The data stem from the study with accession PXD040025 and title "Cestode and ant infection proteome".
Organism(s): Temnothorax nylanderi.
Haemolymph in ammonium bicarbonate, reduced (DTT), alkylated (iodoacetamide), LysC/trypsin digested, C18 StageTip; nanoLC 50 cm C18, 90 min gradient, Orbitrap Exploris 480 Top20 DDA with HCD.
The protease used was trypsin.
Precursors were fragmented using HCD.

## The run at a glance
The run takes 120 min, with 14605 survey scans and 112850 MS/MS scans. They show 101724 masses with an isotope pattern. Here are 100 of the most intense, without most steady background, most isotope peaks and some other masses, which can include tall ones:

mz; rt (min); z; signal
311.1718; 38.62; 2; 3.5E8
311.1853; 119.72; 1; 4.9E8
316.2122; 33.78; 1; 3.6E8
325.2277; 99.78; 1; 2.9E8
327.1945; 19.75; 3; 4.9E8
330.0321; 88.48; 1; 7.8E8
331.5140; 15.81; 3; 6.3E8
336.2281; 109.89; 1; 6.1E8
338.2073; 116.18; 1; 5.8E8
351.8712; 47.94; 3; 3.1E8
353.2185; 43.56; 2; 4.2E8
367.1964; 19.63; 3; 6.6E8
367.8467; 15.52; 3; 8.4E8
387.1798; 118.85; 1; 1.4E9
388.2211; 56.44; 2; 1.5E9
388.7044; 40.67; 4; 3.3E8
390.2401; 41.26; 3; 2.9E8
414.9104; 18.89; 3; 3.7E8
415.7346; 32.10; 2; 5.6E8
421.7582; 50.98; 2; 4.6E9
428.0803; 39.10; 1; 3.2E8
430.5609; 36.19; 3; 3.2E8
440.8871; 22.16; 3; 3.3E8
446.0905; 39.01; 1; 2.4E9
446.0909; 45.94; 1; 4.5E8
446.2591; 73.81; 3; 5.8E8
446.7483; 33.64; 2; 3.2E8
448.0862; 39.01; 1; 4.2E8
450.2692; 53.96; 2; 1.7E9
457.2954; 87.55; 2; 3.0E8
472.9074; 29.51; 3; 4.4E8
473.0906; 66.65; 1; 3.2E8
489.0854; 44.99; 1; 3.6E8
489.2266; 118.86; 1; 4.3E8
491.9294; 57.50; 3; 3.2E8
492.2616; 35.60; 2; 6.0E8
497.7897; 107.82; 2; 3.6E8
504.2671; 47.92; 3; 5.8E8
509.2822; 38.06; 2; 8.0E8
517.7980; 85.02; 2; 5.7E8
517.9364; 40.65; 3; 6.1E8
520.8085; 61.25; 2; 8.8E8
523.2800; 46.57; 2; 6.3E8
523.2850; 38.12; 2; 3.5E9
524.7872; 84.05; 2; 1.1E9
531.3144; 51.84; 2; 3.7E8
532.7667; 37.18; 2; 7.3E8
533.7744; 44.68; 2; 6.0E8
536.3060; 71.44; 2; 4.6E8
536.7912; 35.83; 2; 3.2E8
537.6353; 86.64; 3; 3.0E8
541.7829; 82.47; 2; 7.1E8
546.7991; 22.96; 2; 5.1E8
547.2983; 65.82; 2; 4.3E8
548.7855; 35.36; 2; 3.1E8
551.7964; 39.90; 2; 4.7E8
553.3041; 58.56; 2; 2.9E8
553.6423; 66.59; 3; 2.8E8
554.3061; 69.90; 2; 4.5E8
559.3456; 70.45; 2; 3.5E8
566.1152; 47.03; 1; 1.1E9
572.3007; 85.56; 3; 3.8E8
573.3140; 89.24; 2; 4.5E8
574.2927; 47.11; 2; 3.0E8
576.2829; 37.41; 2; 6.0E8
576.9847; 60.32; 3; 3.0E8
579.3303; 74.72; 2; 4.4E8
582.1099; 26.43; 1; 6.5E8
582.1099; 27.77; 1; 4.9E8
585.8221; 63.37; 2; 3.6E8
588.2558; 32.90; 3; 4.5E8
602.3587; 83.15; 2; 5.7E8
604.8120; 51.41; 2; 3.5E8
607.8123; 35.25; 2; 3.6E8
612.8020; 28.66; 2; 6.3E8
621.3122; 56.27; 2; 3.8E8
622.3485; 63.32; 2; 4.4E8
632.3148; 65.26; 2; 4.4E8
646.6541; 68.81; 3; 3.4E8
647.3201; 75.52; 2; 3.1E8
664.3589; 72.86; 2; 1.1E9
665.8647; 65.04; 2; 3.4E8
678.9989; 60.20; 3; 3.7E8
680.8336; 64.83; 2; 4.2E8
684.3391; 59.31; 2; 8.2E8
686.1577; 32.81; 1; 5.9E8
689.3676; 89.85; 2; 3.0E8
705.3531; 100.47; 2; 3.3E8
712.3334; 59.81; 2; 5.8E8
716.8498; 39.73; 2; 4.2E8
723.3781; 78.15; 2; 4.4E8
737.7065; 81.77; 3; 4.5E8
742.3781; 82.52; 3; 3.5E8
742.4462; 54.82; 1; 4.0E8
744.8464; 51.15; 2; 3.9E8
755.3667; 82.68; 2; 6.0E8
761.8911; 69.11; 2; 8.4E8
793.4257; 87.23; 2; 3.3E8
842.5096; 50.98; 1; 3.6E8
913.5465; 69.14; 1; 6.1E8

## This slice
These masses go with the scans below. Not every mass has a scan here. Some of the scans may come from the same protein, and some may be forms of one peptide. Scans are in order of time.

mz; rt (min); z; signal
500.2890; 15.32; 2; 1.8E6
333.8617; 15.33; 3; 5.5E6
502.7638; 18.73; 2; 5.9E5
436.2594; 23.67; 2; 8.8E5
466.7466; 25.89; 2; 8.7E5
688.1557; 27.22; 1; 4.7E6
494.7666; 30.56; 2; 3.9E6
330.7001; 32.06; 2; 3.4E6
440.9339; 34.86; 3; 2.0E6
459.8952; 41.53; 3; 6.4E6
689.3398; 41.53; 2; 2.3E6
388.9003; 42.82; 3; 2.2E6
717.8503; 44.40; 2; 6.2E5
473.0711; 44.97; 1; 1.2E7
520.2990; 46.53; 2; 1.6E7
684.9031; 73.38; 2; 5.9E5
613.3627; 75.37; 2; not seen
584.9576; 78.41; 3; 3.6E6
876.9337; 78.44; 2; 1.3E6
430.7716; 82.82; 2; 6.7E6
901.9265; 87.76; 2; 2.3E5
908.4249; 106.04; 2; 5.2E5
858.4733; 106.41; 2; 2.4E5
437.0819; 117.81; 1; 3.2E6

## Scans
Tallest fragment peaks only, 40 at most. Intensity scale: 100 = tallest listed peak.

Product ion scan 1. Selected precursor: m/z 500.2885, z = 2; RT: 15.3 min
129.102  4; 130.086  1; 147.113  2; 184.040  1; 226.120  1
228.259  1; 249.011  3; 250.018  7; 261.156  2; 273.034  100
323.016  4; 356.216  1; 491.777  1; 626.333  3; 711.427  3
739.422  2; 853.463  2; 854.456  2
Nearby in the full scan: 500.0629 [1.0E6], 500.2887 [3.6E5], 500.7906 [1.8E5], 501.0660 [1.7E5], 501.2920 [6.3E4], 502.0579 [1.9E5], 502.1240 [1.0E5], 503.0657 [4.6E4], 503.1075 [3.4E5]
Annotation:
  147.11 y1 +K
  261.16 y2 +N
  626.33 b5
  739.42 b6 +I
  853.46 b7 +N
  129.10 y1-H2O
  130.09 y1-NH3
  711.43 a6
  491.78 prec-NH3^2
Candidates, best first:
1. LNRQNINK	85%

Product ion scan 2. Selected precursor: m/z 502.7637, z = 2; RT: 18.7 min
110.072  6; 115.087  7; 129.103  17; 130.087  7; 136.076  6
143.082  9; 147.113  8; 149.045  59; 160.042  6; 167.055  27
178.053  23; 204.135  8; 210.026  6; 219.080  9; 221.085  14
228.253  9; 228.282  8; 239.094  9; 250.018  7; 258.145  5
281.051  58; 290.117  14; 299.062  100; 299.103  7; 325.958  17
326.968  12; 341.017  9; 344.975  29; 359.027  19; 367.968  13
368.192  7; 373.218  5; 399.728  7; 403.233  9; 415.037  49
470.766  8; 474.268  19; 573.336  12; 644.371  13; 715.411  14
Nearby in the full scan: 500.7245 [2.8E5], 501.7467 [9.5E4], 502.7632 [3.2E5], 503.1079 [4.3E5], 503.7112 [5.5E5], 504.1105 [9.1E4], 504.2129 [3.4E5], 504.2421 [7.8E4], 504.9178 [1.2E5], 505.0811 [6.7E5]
Annotation:
  147.11 y1 +K
  204.14 y2 +G
  403.23 y4 +AQ
  474.27 y5 +A
  573.34 y6 +V
  644.37 y7 +A
  715.41 y8 +A
  143.08 b2 +AA
  290.12 b3 +M(ox)
  129.10 y1-H2O
  130.09 y1-NH3
  368.19 b5-CH4SO
  115.09 a2
  470.77 prec-CH4SO^2
Candidates, best first:
1. AAM(ox)AAVAAQGK	99%
Protein: Phosphoglycerate mutase (LOC112463808, A0A6J1QUQ0, Temnothorax curvispinosus)

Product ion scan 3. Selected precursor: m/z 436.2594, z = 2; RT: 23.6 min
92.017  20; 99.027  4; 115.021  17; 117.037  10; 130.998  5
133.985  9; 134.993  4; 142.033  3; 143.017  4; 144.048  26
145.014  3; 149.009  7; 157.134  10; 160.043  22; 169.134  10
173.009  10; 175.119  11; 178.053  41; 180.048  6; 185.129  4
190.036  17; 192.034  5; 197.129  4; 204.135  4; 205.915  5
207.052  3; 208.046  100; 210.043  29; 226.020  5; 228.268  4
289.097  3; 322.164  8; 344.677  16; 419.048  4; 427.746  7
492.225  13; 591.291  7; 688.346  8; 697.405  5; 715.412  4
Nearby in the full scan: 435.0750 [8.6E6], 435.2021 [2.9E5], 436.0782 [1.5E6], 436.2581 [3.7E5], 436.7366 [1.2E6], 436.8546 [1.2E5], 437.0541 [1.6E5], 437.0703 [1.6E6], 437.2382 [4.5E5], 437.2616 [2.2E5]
Annotation: none made
Candidates, best first: unknown

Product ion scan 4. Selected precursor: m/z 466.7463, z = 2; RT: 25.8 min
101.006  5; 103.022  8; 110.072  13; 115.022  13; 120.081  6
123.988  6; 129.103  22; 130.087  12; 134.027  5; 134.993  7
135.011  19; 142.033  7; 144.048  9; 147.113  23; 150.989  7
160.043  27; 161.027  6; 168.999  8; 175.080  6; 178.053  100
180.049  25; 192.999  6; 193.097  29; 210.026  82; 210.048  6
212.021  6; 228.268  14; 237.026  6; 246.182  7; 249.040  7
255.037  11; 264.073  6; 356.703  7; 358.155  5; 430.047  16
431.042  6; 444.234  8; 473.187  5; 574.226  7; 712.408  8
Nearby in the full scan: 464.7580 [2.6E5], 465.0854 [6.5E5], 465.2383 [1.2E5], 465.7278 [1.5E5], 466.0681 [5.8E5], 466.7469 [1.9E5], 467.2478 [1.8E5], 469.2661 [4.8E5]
Annotation:
  147.11 y1 +K
  246.18 y2 +V
  712.41 y6
  356.70 y6^2
  358.16 b2 +(cam)-YH
  473.19 b3 +D
  574.23 b4 +T
  129.10 y1-H2O
  130.09 y1-NH3
  193.10 a1
  110.07 imm(H)
Candidates, best first:
1. (cam)-YHDTIVK	90%
Protein: Phosphoglycerate mutase (LOC112463808, A0A6J1QUQ0, Temnothorax curvispinosus)

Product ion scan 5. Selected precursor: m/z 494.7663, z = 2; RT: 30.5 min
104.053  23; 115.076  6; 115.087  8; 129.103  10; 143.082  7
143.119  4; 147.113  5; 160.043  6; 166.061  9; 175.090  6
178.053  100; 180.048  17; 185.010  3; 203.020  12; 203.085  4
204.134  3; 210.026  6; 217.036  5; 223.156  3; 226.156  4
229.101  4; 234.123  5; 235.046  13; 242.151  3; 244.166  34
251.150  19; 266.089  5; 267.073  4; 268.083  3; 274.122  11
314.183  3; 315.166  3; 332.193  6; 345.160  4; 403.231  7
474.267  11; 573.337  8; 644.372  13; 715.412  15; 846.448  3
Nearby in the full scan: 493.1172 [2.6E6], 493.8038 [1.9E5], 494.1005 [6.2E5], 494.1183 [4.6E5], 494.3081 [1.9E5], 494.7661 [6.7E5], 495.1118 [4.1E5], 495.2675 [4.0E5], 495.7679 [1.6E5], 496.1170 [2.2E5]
Compared with scan 2, the neutral mass is about 15.99 Da lighter. The peaks in common include scan 2's b2, y1, y2, y4, y5, y6, y7 and y8. Moved by the same mass: scan 2's b3 to 274.12.
Annotation:
  147.11 y1 +K
  204.13 y2 +G
  332.19 y3 +Q
  403.23 y4 +A
  474.27 y5 +A
  573.34 y6 +V
  644.37 y7 +A
  715.41 y8 +A
  846.45 y9 +M
  143.08 b2 +AA
  274.12 b3 +M
  345.16 b4 +A
  129.10 y1-H2O
  314.18 y3-H2O
  315.17 y3-NH3
  115.09 a2
  242.15 int. AAV
  104.05 imm(M)
Candidates, best first:
1. AAMAAVAAQGK	99%
Protein: Phosphoglycerate mutase (LOC112463808, A0A6J1QUQ0, Temnothorax curvispinosus)

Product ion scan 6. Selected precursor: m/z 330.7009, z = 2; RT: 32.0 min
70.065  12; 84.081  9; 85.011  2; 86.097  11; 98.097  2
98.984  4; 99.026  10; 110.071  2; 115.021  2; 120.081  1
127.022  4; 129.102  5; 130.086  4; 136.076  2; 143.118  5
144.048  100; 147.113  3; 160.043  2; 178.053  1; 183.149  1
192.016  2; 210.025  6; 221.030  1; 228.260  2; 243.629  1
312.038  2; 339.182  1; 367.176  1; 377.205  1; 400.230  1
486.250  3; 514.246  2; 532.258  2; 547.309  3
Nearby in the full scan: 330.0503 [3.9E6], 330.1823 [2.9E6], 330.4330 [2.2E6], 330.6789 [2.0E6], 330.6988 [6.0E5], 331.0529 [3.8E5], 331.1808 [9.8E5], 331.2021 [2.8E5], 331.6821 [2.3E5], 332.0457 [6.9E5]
Annotation:
  377.21 y4
  547.31 y6 +GL
  143.12 a2
  86.10 imm(L/I)
Candidates, best first:
1. LGLALSS	20%
2. LGLAISS	20%
Leucine and isoleucine cannot be told apart here.
Protein: Guanine nucleotide exchange factor for Rab-3A-like (LOC112468734, A0A6J1RHK7, Temnothorax curvispinosus), if the peptide is right

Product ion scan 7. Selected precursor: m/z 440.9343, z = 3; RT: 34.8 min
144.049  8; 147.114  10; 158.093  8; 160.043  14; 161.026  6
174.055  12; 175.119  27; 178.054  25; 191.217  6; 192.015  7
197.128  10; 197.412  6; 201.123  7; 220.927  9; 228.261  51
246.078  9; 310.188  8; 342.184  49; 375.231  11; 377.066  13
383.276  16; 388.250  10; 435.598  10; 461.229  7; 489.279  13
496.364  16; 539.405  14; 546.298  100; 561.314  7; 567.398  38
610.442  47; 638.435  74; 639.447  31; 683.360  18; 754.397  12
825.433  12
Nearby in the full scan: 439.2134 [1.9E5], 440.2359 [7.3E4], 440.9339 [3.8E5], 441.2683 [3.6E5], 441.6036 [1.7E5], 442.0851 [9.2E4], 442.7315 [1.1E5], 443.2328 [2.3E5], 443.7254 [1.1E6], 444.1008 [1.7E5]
Annotation:
  175.12 y1 +R
  375.23 y3 +SL
  489.28 y4 +N
  546.30 y5 +G
  683.36 y6 +H
  342.18 y6^2
  754.40 y7 +A
  825.43 y8 +A
  383.28 b3 +RII
  496.36 b4 +I
  567.40 b5 +A
  638.44 b6 +A
  388.25 b7^2 +H
  158.09 y1-NH3
  539.41 a5
  610.44 a6
  201.12 int. SL
Candidates, best first:
1. RIIIAAHGNSLR	99%
Protein: Phosphoglycerate mutase (LOC112463808, A0A6J1QUQ0, Temnothorax curvispinosus)

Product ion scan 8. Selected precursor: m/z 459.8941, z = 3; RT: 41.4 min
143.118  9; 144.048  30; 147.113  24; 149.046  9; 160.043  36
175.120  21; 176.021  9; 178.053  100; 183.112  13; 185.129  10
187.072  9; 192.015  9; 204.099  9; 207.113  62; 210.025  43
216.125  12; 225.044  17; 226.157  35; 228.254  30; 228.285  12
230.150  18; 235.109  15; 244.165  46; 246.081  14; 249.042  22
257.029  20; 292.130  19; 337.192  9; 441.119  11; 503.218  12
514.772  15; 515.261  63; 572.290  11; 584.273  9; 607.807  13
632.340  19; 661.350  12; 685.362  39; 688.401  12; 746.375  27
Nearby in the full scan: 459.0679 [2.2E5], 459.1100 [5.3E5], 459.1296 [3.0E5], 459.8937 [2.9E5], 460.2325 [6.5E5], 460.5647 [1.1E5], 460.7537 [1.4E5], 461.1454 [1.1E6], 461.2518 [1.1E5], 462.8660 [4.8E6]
Annotation:
  147.11 y1 +K
  244.17 y2 +P
  746.38 y6
  514.77 y9^2 +GPK
  572.29 y10^2 +D
  607.81 y11^2 +A
  235.11 b2 +YA
  226.16 y2-H2O
  207.11 a2
  503.22 int. PEEF
Candidates, best first:
1. YADGPKPEEFPK	99%
Protein: Phosphoglycerate mutase (LOC112463808, A0A6J1QUQ0, Temnothorax curvispinosus)

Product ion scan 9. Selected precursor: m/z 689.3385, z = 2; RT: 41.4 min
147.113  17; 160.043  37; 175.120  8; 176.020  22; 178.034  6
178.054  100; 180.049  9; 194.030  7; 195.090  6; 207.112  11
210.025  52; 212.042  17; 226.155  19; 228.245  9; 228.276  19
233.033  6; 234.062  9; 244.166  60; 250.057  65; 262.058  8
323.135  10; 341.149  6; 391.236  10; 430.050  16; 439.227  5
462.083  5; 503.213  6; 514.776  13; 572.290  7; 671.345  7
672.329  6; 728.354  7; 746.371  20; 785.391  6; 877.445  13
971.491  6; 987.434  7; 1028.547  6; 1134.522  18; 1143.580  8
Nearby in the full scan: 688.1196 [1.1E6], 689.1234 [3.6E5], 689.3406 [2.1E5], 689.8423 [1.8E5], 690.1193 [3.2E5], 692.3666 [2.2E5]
Same neutral mass as scan 8, in a different charge state and at about the same time. Recurring here: scan 8's y1, y2, y6, y9^2 and y10^2.
Annotation:
  147.11 y1 +K
  244.17 y2 +P
  391.24 y3 +F
  746.37 y6 +PEE
  1028.55 y9 +GPK
  514.78 y9^2
  1143.58 y10 +D
  572.29 y10^2
  987.43 b9
  1134.52 b10 +F
  226.16 y2-H2O
  728.35 y6-H2O
  207.11 a2
  341.15 int. ADGP
  503.21 int. PEEF
Candidates, best first:
1. YADGPKPEEFPK	99%
Protein: Phosphoglycerate mutase (LOC112463808, A0A6J1QUQ0, Temnothorax curvispinosus)

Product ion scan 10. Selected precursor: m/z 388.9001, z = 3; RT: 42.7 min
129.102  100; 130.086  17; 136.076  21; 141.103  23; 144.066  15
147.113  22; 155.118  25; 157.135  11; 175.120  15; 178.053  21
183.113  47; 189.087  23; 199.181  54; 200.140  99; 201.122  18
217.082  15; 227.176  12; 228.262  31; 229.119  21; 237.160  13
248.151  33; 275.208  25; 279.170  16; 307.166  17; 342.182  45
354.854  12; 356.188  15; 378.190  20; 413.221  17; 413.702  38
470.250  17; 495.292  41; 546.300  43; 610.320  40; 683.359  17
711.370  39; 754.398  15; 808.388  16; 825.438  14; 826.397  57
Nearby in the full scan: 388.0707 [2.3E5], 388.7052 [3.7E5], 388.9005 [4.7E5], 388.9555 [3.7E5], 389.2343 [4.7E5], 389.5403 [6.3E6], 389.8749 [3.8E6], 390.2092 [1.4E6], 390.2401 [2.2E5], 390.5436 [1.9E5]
Compared with scan 7, this peptide measures about 156.10 Da lighter. The peaks in common include that scan's y1, y5, y6, y6^2, y7 and y8. Shifted by that mass: scan 7's b3 to 227.18 (b2 here).
Annotation:
  175.12 y1 +R
  546.30 y5
  683.36 y6 +H
  342.18 y6^2
  754.40 y7 +A
  825.44 y8 +A
  413.22 y8^2
  227.18 b2 +II
  199.18 a2
Candidates, best first:
1. IIIAAHGNSLR	99%
Protein: Phosphoglycerate mutase (LOC112463808, A0A6J1QUQ0, Temnothorax curvispinosus)

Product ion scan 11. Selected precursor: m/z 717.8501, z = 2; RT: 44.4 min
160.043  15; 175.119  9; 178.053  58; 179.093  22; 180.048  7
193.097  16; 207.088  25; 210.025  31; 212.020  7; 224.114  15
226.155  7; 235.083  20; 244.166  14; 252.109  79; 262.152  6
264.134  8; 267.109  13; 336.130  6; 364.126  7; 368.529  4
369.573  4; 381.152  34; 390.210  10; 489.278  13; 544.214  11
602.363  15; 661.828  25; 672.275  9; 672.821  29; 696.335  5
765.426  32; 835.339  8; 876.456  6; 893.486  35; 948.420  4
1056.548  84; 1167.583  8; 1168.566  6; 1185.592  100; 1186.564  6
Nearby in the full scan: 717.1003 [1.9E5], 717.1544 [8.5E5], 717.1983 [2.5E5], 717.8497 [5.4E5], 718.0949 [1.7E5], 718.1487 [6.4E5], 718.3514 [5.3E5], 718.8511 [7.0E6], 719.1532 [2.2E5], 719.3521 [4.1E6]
Annotation:
  244.17 y2 +PK
  226.16 y2-H2O
  193.10 a1
  264.13 a2
Candidates, best first:
1. (cam)-YADGPKPEEFPK	30%
Protein: Phosphoglycerate mutase (LOC112463808, A0A6J1QUQ0, Temnothorax curvispinosus), if the peptide is right

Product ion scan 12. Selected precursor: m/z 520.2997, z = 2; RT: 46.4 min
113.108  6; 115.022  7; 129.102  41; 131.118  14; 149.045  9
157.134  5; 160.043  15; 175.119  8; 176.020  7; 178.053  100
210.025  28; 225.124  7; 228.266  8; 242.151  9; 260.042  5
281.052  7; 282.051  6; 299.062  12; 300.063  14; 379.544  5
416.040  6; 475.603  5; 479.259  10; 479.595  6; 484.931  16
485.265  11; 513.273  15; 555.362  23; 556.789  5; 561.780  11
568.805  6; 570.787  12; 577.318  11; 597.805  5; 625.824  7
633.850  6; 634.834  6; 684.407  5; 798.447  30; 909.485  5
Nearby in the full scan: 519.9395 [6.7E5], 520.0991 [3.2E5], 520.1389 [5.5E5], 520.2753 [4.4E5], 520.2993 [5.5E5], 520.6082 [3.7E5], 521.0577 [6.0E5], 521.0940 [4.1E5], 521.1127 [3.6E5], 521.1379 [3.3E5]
Annotation:
  684.41 y6
  798.45 y7 +N
  242.15 b2 +(cam)-AI
  129.10 y1-H2O
Candidates, best first:
1. (cam)-AINVINPNK	35%
Protein: Eukaryotic translation initiation factor 3 subunit A (LOC112453690, A0A6J1PL30, Temnothorax curvispinosus), if the peptide is right

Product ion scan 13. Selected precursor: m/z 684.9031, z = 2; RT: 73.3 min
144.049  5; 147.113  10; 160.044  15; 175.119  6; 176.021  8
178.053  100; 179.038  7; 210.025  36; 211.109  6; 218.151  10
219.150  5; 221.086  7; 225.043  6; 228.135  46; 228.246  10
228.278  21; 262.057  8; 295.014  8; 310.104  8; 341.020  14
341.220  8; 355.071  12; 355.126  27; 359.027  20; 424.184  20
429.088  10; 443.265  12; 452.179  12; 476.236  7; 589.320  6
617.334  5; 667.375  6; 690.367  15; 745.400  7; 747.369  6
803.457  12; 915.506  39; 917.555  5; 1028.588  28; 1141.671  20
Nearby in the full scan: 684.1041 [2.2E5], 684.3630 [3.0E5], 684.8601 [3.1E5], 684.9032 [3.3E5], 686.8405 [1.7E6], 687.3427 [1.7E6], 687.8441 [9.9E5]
Annotation:
  175.12 y1 +R
  617.33 y5
  745.40 y6 +Q
  915.51 y8 +GL
  1028.59 y9 +L
  1141.67 y10 +I
  228.14 b2 +VQ
  341.22 b3 +I
  211.11 b2-NH3
Candidates, best first:
1. VQILGLQQQVSR	99%
Protein: Lysosomal alpha-glucosidase-like isoform X1 (LOC112452544, A0A6J1PG99, Temnothorax curvispinosus)

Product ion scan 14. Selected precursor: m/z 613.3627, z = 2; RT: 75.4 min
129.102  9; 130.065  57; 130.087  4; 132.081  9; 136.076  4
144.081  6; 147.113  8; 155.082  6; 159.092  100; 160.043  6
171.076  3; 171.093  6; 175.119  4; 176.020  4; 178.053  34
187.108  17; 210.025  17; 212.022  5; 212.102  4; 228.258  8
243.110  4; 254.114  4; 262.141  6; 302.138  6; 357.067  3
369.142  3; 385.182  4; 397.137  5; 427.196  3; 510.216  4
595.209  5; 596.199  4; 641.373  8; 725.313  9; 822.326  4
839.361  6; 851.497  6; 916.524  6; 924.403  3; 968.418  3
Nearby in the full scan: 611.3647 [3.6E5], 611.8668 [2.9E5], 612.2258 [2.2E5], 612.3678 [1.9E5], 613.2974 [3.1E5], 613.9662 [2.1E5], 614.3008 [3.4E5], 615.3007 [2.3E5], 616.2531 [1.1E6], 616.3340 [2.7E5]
Annotation:
  147.11 y1 +K
  262.14 y2 +D
  641.37 b5
  851.50 b7 +PL
  129.10 y1-H2O
  130.09 y1-NH3
Candidates, best first:
1. RLEEIPLLDK	90%
Protein: Eukaryotic translation initiation factor 3 subunit A (LOC112453690, A0A6J1PL30, Temnothorax curvispinosus)

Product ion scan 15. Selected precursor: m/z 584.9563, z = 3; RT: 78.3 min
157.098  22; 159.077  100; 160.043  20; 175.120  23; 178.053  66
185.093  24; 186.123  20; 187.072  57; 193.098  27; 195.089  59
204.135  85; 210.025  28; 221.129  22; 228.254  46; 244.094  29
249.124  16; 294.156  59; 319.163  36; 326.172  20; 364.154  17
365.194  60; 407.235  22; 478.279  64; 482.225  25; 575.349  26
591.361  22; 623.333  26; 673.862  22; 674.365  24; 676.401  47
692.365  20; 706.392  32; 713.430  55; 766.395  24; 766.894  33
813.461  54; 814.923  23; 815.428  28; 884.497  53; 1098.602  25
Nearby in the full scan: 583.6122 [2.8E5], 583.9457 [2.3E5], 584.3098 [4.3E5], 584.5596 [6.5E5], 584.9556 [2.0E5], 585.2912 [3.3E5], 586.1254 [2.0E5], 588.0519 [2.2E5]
Annotation:
  175.12 y1 +R
  575.35 y5
  676.40 y6 +T
  813.46 y7 +H
  407.24 y7^2
  884.50 y8 +A
  1098.60 y10 +DV
  623.33 y11^2 +F
  673.86 y12^2 +T
  187.07 b2 +DA
  244.09 b3 +G
  186.12 y3-H2O^2
  159.08 a2
  364.15 int. TFD
  674.37 y12^2+i
Candidates, best first:
1. DAGYTFDVAHTSVLTR	99%
Protein: Phosphoglycerate mutase (LOC112463808, A0A6J1QUQ0, Temnothorax curvispinosus)

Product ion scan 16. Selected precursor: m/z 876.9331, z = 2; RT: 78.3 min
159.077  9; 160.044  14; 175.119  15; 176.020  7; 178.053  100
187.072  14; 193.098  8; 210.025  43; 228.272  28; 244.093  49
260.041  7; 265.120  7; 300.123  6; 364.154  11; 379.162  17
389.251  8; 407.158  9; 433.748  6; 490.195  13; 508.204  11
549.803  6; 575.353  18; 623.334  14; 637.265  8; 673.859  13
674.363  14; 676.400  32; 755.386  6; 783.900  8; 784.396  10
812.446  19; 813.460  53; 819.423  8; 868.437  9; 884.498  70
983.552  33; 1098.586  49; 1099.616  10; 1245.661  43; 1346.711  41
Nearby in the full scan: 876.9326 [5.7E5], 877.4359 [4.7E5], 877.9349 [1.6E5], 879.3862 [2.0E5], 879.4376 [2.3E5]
Same neutral mass as scan 15, at another charge and at about the same time. Recurring here: scan 15's y1, y5, y6, y7, y8, y10, y11^2 and y12^2.
Annotation:
  175.12 y1 +R
  389.25 y3 +LT
  575.35 y5 +SV
  676.40 y6 +T
  813.46 y7 +H
  884.50 y8 +A
  1098.59 y10 +DV
  549.80 y10^2
  1245.66 y11 +F
  623.33 y11^2
  1346.71 y12 +T
  673.86 y12^2
  755.39 y13^2 +Y
  783.90 y14^2 +G
  819.42 y15^2 +A
  187.07 b2 +DA
  244.09 b3 +G
  407.16 b4 +Y
  508.20 b5 +T
  433.75 y8-H2O^2
  490.20 b5-H2O
  637.27 b6-H2O
  159.08 a2
  379.16 a4
  265.12 int. YT
  364.15 int. TFD
  674.36 y12^2+i
  784.40 y14^2+i
Candidates, best first:
1. DAGYTFDVAHTSVLTR	99%
Protein: Phosphoglycerate mutase (LOC112463808, A0A6J1QUQ0, Temnothorax curvispinosus)

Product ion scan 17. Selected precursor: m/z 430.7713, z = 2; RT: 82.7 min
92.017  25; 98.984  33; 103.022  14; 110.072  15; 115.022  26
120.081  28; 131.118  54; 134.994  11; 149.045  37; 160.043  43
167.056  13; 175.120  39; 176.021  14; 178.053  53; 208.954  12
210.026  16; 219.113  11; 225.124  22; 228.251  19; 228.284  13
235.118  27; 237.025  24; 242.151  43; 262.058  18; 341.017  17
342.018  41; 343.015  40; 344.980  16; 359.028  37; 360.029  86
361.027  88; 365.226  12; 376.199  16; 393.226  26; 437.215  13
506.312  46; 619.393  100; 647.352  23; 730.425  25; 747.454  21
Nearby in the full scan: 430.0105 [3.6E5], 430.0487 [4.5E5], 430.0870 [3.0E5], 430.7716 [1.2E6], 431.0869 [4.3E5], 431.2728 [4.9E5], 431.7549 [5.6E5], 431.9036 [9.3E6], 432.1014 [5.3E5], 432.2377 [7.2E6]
Annotation:
  175.12 y1 +R
  393.23 y3 +AF
  506.31 y4 +L
  619.39 y5 +L
  747.45 y7 +AG
  242.15 b3 +IAG
  376.20 y3-NH3
  730.43 y7-NH3
  120.08 imm(F)
Candidates, best first:
1. IAGLLAFR	90%
Protein: Uncharacterized protein (DBV15_01445, A0A4S2KUT5, Temnothorax longispinosus)

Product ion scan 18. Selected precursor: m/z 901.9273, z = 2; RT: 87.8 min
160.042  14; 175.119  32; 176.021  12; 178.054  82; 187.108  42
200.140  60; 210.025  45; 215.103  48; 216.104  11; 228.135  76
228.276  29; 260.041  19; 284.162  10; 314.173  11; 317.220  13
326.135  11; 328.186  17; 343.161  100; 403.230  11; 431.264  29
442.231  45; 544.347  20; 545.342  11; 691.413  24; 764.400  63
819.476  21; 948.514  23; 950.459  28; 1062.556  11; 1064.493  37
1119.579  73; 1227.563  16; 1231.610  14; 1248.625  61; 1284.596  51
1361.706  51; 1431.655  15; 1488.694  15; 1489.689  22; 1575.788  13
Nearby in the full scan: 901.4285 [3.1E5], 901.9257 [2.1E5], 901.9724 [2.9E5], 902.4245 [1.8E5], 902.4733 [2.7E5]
Annotation:
  175.12 y1 +R
  403.23 y3 +LD
  764.40 y6 +PTY
  950.46 y8 +GE
  1064.49 y9 +N
  1227.56 y10 +Y
  1284.60 y11 +G
  1431.66 y12 +F
  1488.69 y13 +G
  215.10 b2 +DV
  314.17 b3 +V
  187.11 a2
  216.10 b2+i
  1489.69 y13+i
Candidates, best first:
1. DVVGFGYNGEPTYLDR at M+1	99%
Protein: Cytochrome c oxidase subunit 4 (LOC112459831, A0A6J1QFB9, Temnothorax curvispinosus)

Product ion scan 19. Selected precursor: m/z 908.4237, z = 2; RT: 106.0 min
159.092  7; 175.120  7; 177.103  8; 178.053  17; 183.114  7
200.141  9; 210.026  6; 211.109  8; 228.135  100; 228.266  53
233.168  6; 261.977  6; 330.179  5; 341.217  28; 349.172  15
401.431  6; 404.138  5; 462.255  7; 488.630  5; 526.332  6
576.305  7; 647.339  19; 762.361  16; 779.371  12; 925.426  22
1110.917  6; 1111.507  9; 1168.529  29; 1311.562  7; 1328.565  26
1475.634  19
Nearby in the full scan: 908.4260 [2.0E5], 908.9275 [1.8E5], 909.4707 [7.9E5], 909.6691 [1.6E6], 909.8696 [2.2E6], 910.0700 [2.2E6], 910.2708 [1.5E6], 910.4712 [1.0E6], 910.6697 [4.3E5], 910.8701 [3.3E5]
Annotation:
  349.17 y3 +SDK
  462.26 y4 +L
  576.31 y5 +N
  647.34 y6 +A
  762.36 y7 +D
  925.43 y8 +Y
  1111.51 y9 +W
  1168.53 y10 +G
  1328.57 y11 +C(cam)
  1475.63 y12 +F
  228.14 b2 +LN
  341.22 b3 +L
  211.11 b2-NH3
  200.14 a2
  404.14 int. C(cam)GW
  159.09 imm(W)
Candidates, best first:
1. LNLFC(cam)GWYDANLSDK	99%
Protein: Phosphoglycerate mutase (LOC112463808, A0A6J1QUQ0, Temnothorax curvispinosus)

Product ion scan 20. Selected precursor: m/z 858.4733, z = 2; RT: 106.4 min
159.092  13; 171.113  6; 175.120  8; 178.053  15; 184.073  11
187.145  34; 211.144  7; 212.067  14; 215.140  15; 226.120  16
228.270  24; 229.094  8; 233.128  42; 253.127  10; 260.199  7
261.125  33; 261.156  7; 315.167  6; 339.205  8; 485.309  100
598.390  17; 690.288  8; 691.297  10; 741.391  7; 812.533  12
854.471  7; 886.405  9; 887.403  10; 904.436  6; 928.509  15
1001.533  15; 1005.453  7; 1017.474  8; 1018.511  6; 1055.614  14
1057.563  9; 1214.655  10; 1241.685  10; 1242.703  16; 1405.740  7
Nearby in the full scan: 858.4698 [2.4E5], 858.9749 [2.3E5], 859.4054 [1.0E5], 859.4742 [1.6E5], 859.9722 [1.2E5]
Annotation:
  260.20 y2 +LK
  485.31 y4 +PQ
  598.39 y5 +I
  812.53 y7 +TI
  1055.61 y9 +NE
  1241.69 y10 +W
  215.14 b2 +TL
  904.44 b7
  1005.45 b8 +T
  886.41 b7-H2O
  887.40 b7-NH3
  187.15 a2
  211.14 int. LP
  226.12 int. PQ
  233.13 int. PY-CO
  261.13 int. PY
  339.21 int. IPQ
  690.29 int. PYWNE
  159.09 imm(W)
Candidates, best first:
1. TLPYWNETIIPQLK	99%
Protein: Phosphoglycerate mutase (LOC112463808, A0A6J1QUQ0, Temnothorax curvispinosus)

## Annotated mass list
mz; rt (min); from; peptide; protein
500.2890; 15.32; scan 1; LNRQNINK; -
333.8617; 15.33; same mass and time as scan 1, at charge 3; LNRQNINK; -
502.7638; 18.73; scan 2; AAM(ox)AAVAAQGK; Phosphoglycerate mutase (A0A6J1QUQ0)
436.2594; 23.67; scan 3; unassigned; -
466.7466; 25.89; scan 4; (cam)-YHDTIVK; Phosphoglycerate mutase (A0A6J1QUQ0)
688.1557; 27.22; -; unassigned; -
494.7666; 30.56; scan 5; AAMAAVAAQGK; Phosphoglycerate mutase (A0A6J1QUQ0)
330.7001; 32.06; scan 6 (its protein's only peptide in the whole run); LGLALSS (only a guess); Guanine nucleotide exchange factor for Rab-3A-like (A0A6J1RHK7), if the peptide is right (rests on one peptide)
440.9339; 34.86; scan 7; RIIIAAHGNSLR; Phosphoglycerate mutase (A0A6J1QUQ0)
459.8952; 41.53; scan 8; YADGPKPEEFPK; Phosphoglycerate mutase (A0A6J1QUQ0)
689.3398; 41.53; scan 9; YADGPKPEEFPK; Phosphoglycerate mutase (A0A6J1QUQ0)
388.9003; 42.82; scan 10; IIIAAHGNSLR; Phosphoglycerate mutase (A0A6J1QUQ0)
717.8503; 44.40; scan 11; (cam)-YADGPKPEEFPK (only a guess); Phosphoglycerate mutase (A0A6J1QUQ0), if the peptide is right
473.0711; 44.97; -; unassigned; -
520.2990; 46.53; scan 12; (cam)-AINVINPNK (only a guess); Eukaryotic translation initiation factor 3 subunit A (A0A6J1PL30), if the peptide is right
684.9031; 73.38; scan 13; VQILGLQQQVSR; Lysosomal alpha-glucosidase-like isoform X1 (A0A6J1PG99)
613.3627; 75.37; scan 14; RLEEIPLLDK; Eukaryotic translation initiation factor 3 subunit A (A0A6J1PL30)
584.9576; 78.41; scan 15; DAGYTFDVAHTSVLTR; Phosphoglycerate mutase (A0A6J1QUQ0)
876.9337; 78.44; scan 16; DAGYTFDVAHTSVLTR; Phosphoglycerate mutase (A0A6J1QUQ0)
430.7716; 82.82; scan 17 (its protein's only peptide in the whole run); IAGLLAFR; Uncharacterized protein (A0A4S2KUT5) (rests on one peptide)
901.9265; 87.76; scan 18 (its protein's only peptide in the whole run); DVVGFGYNGEPTYLDR at M+1; Cytochrome c oxidase subunit 4 (A0A6J1QFB9) (rests on one peptide)
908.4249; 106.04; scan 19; LNLFC(cam)GWYDANLSDK; Phosphoglycerate mutase (A0A6J1QUQ0)
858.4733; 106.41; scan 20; TLPYWNETIIPQLK; Phosphoglycerate mutase (A0A6J1QUQ0)
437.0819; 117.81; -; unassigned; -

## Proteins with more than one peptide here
- Scans 2, 4, 5, 7, 8, 9, 10, 15, 16, 19 and 20: 8 peptides of Phosphoglycerate mutase (LOC112463808, A0A6J1QUQ0, Temnothorax curvispinosus). These scans cover residues 19-33, 47-62, 132-138, 142-153, 164-177, 181-192 and 242-252 of its 254 residues. Scan 11 may belong here too.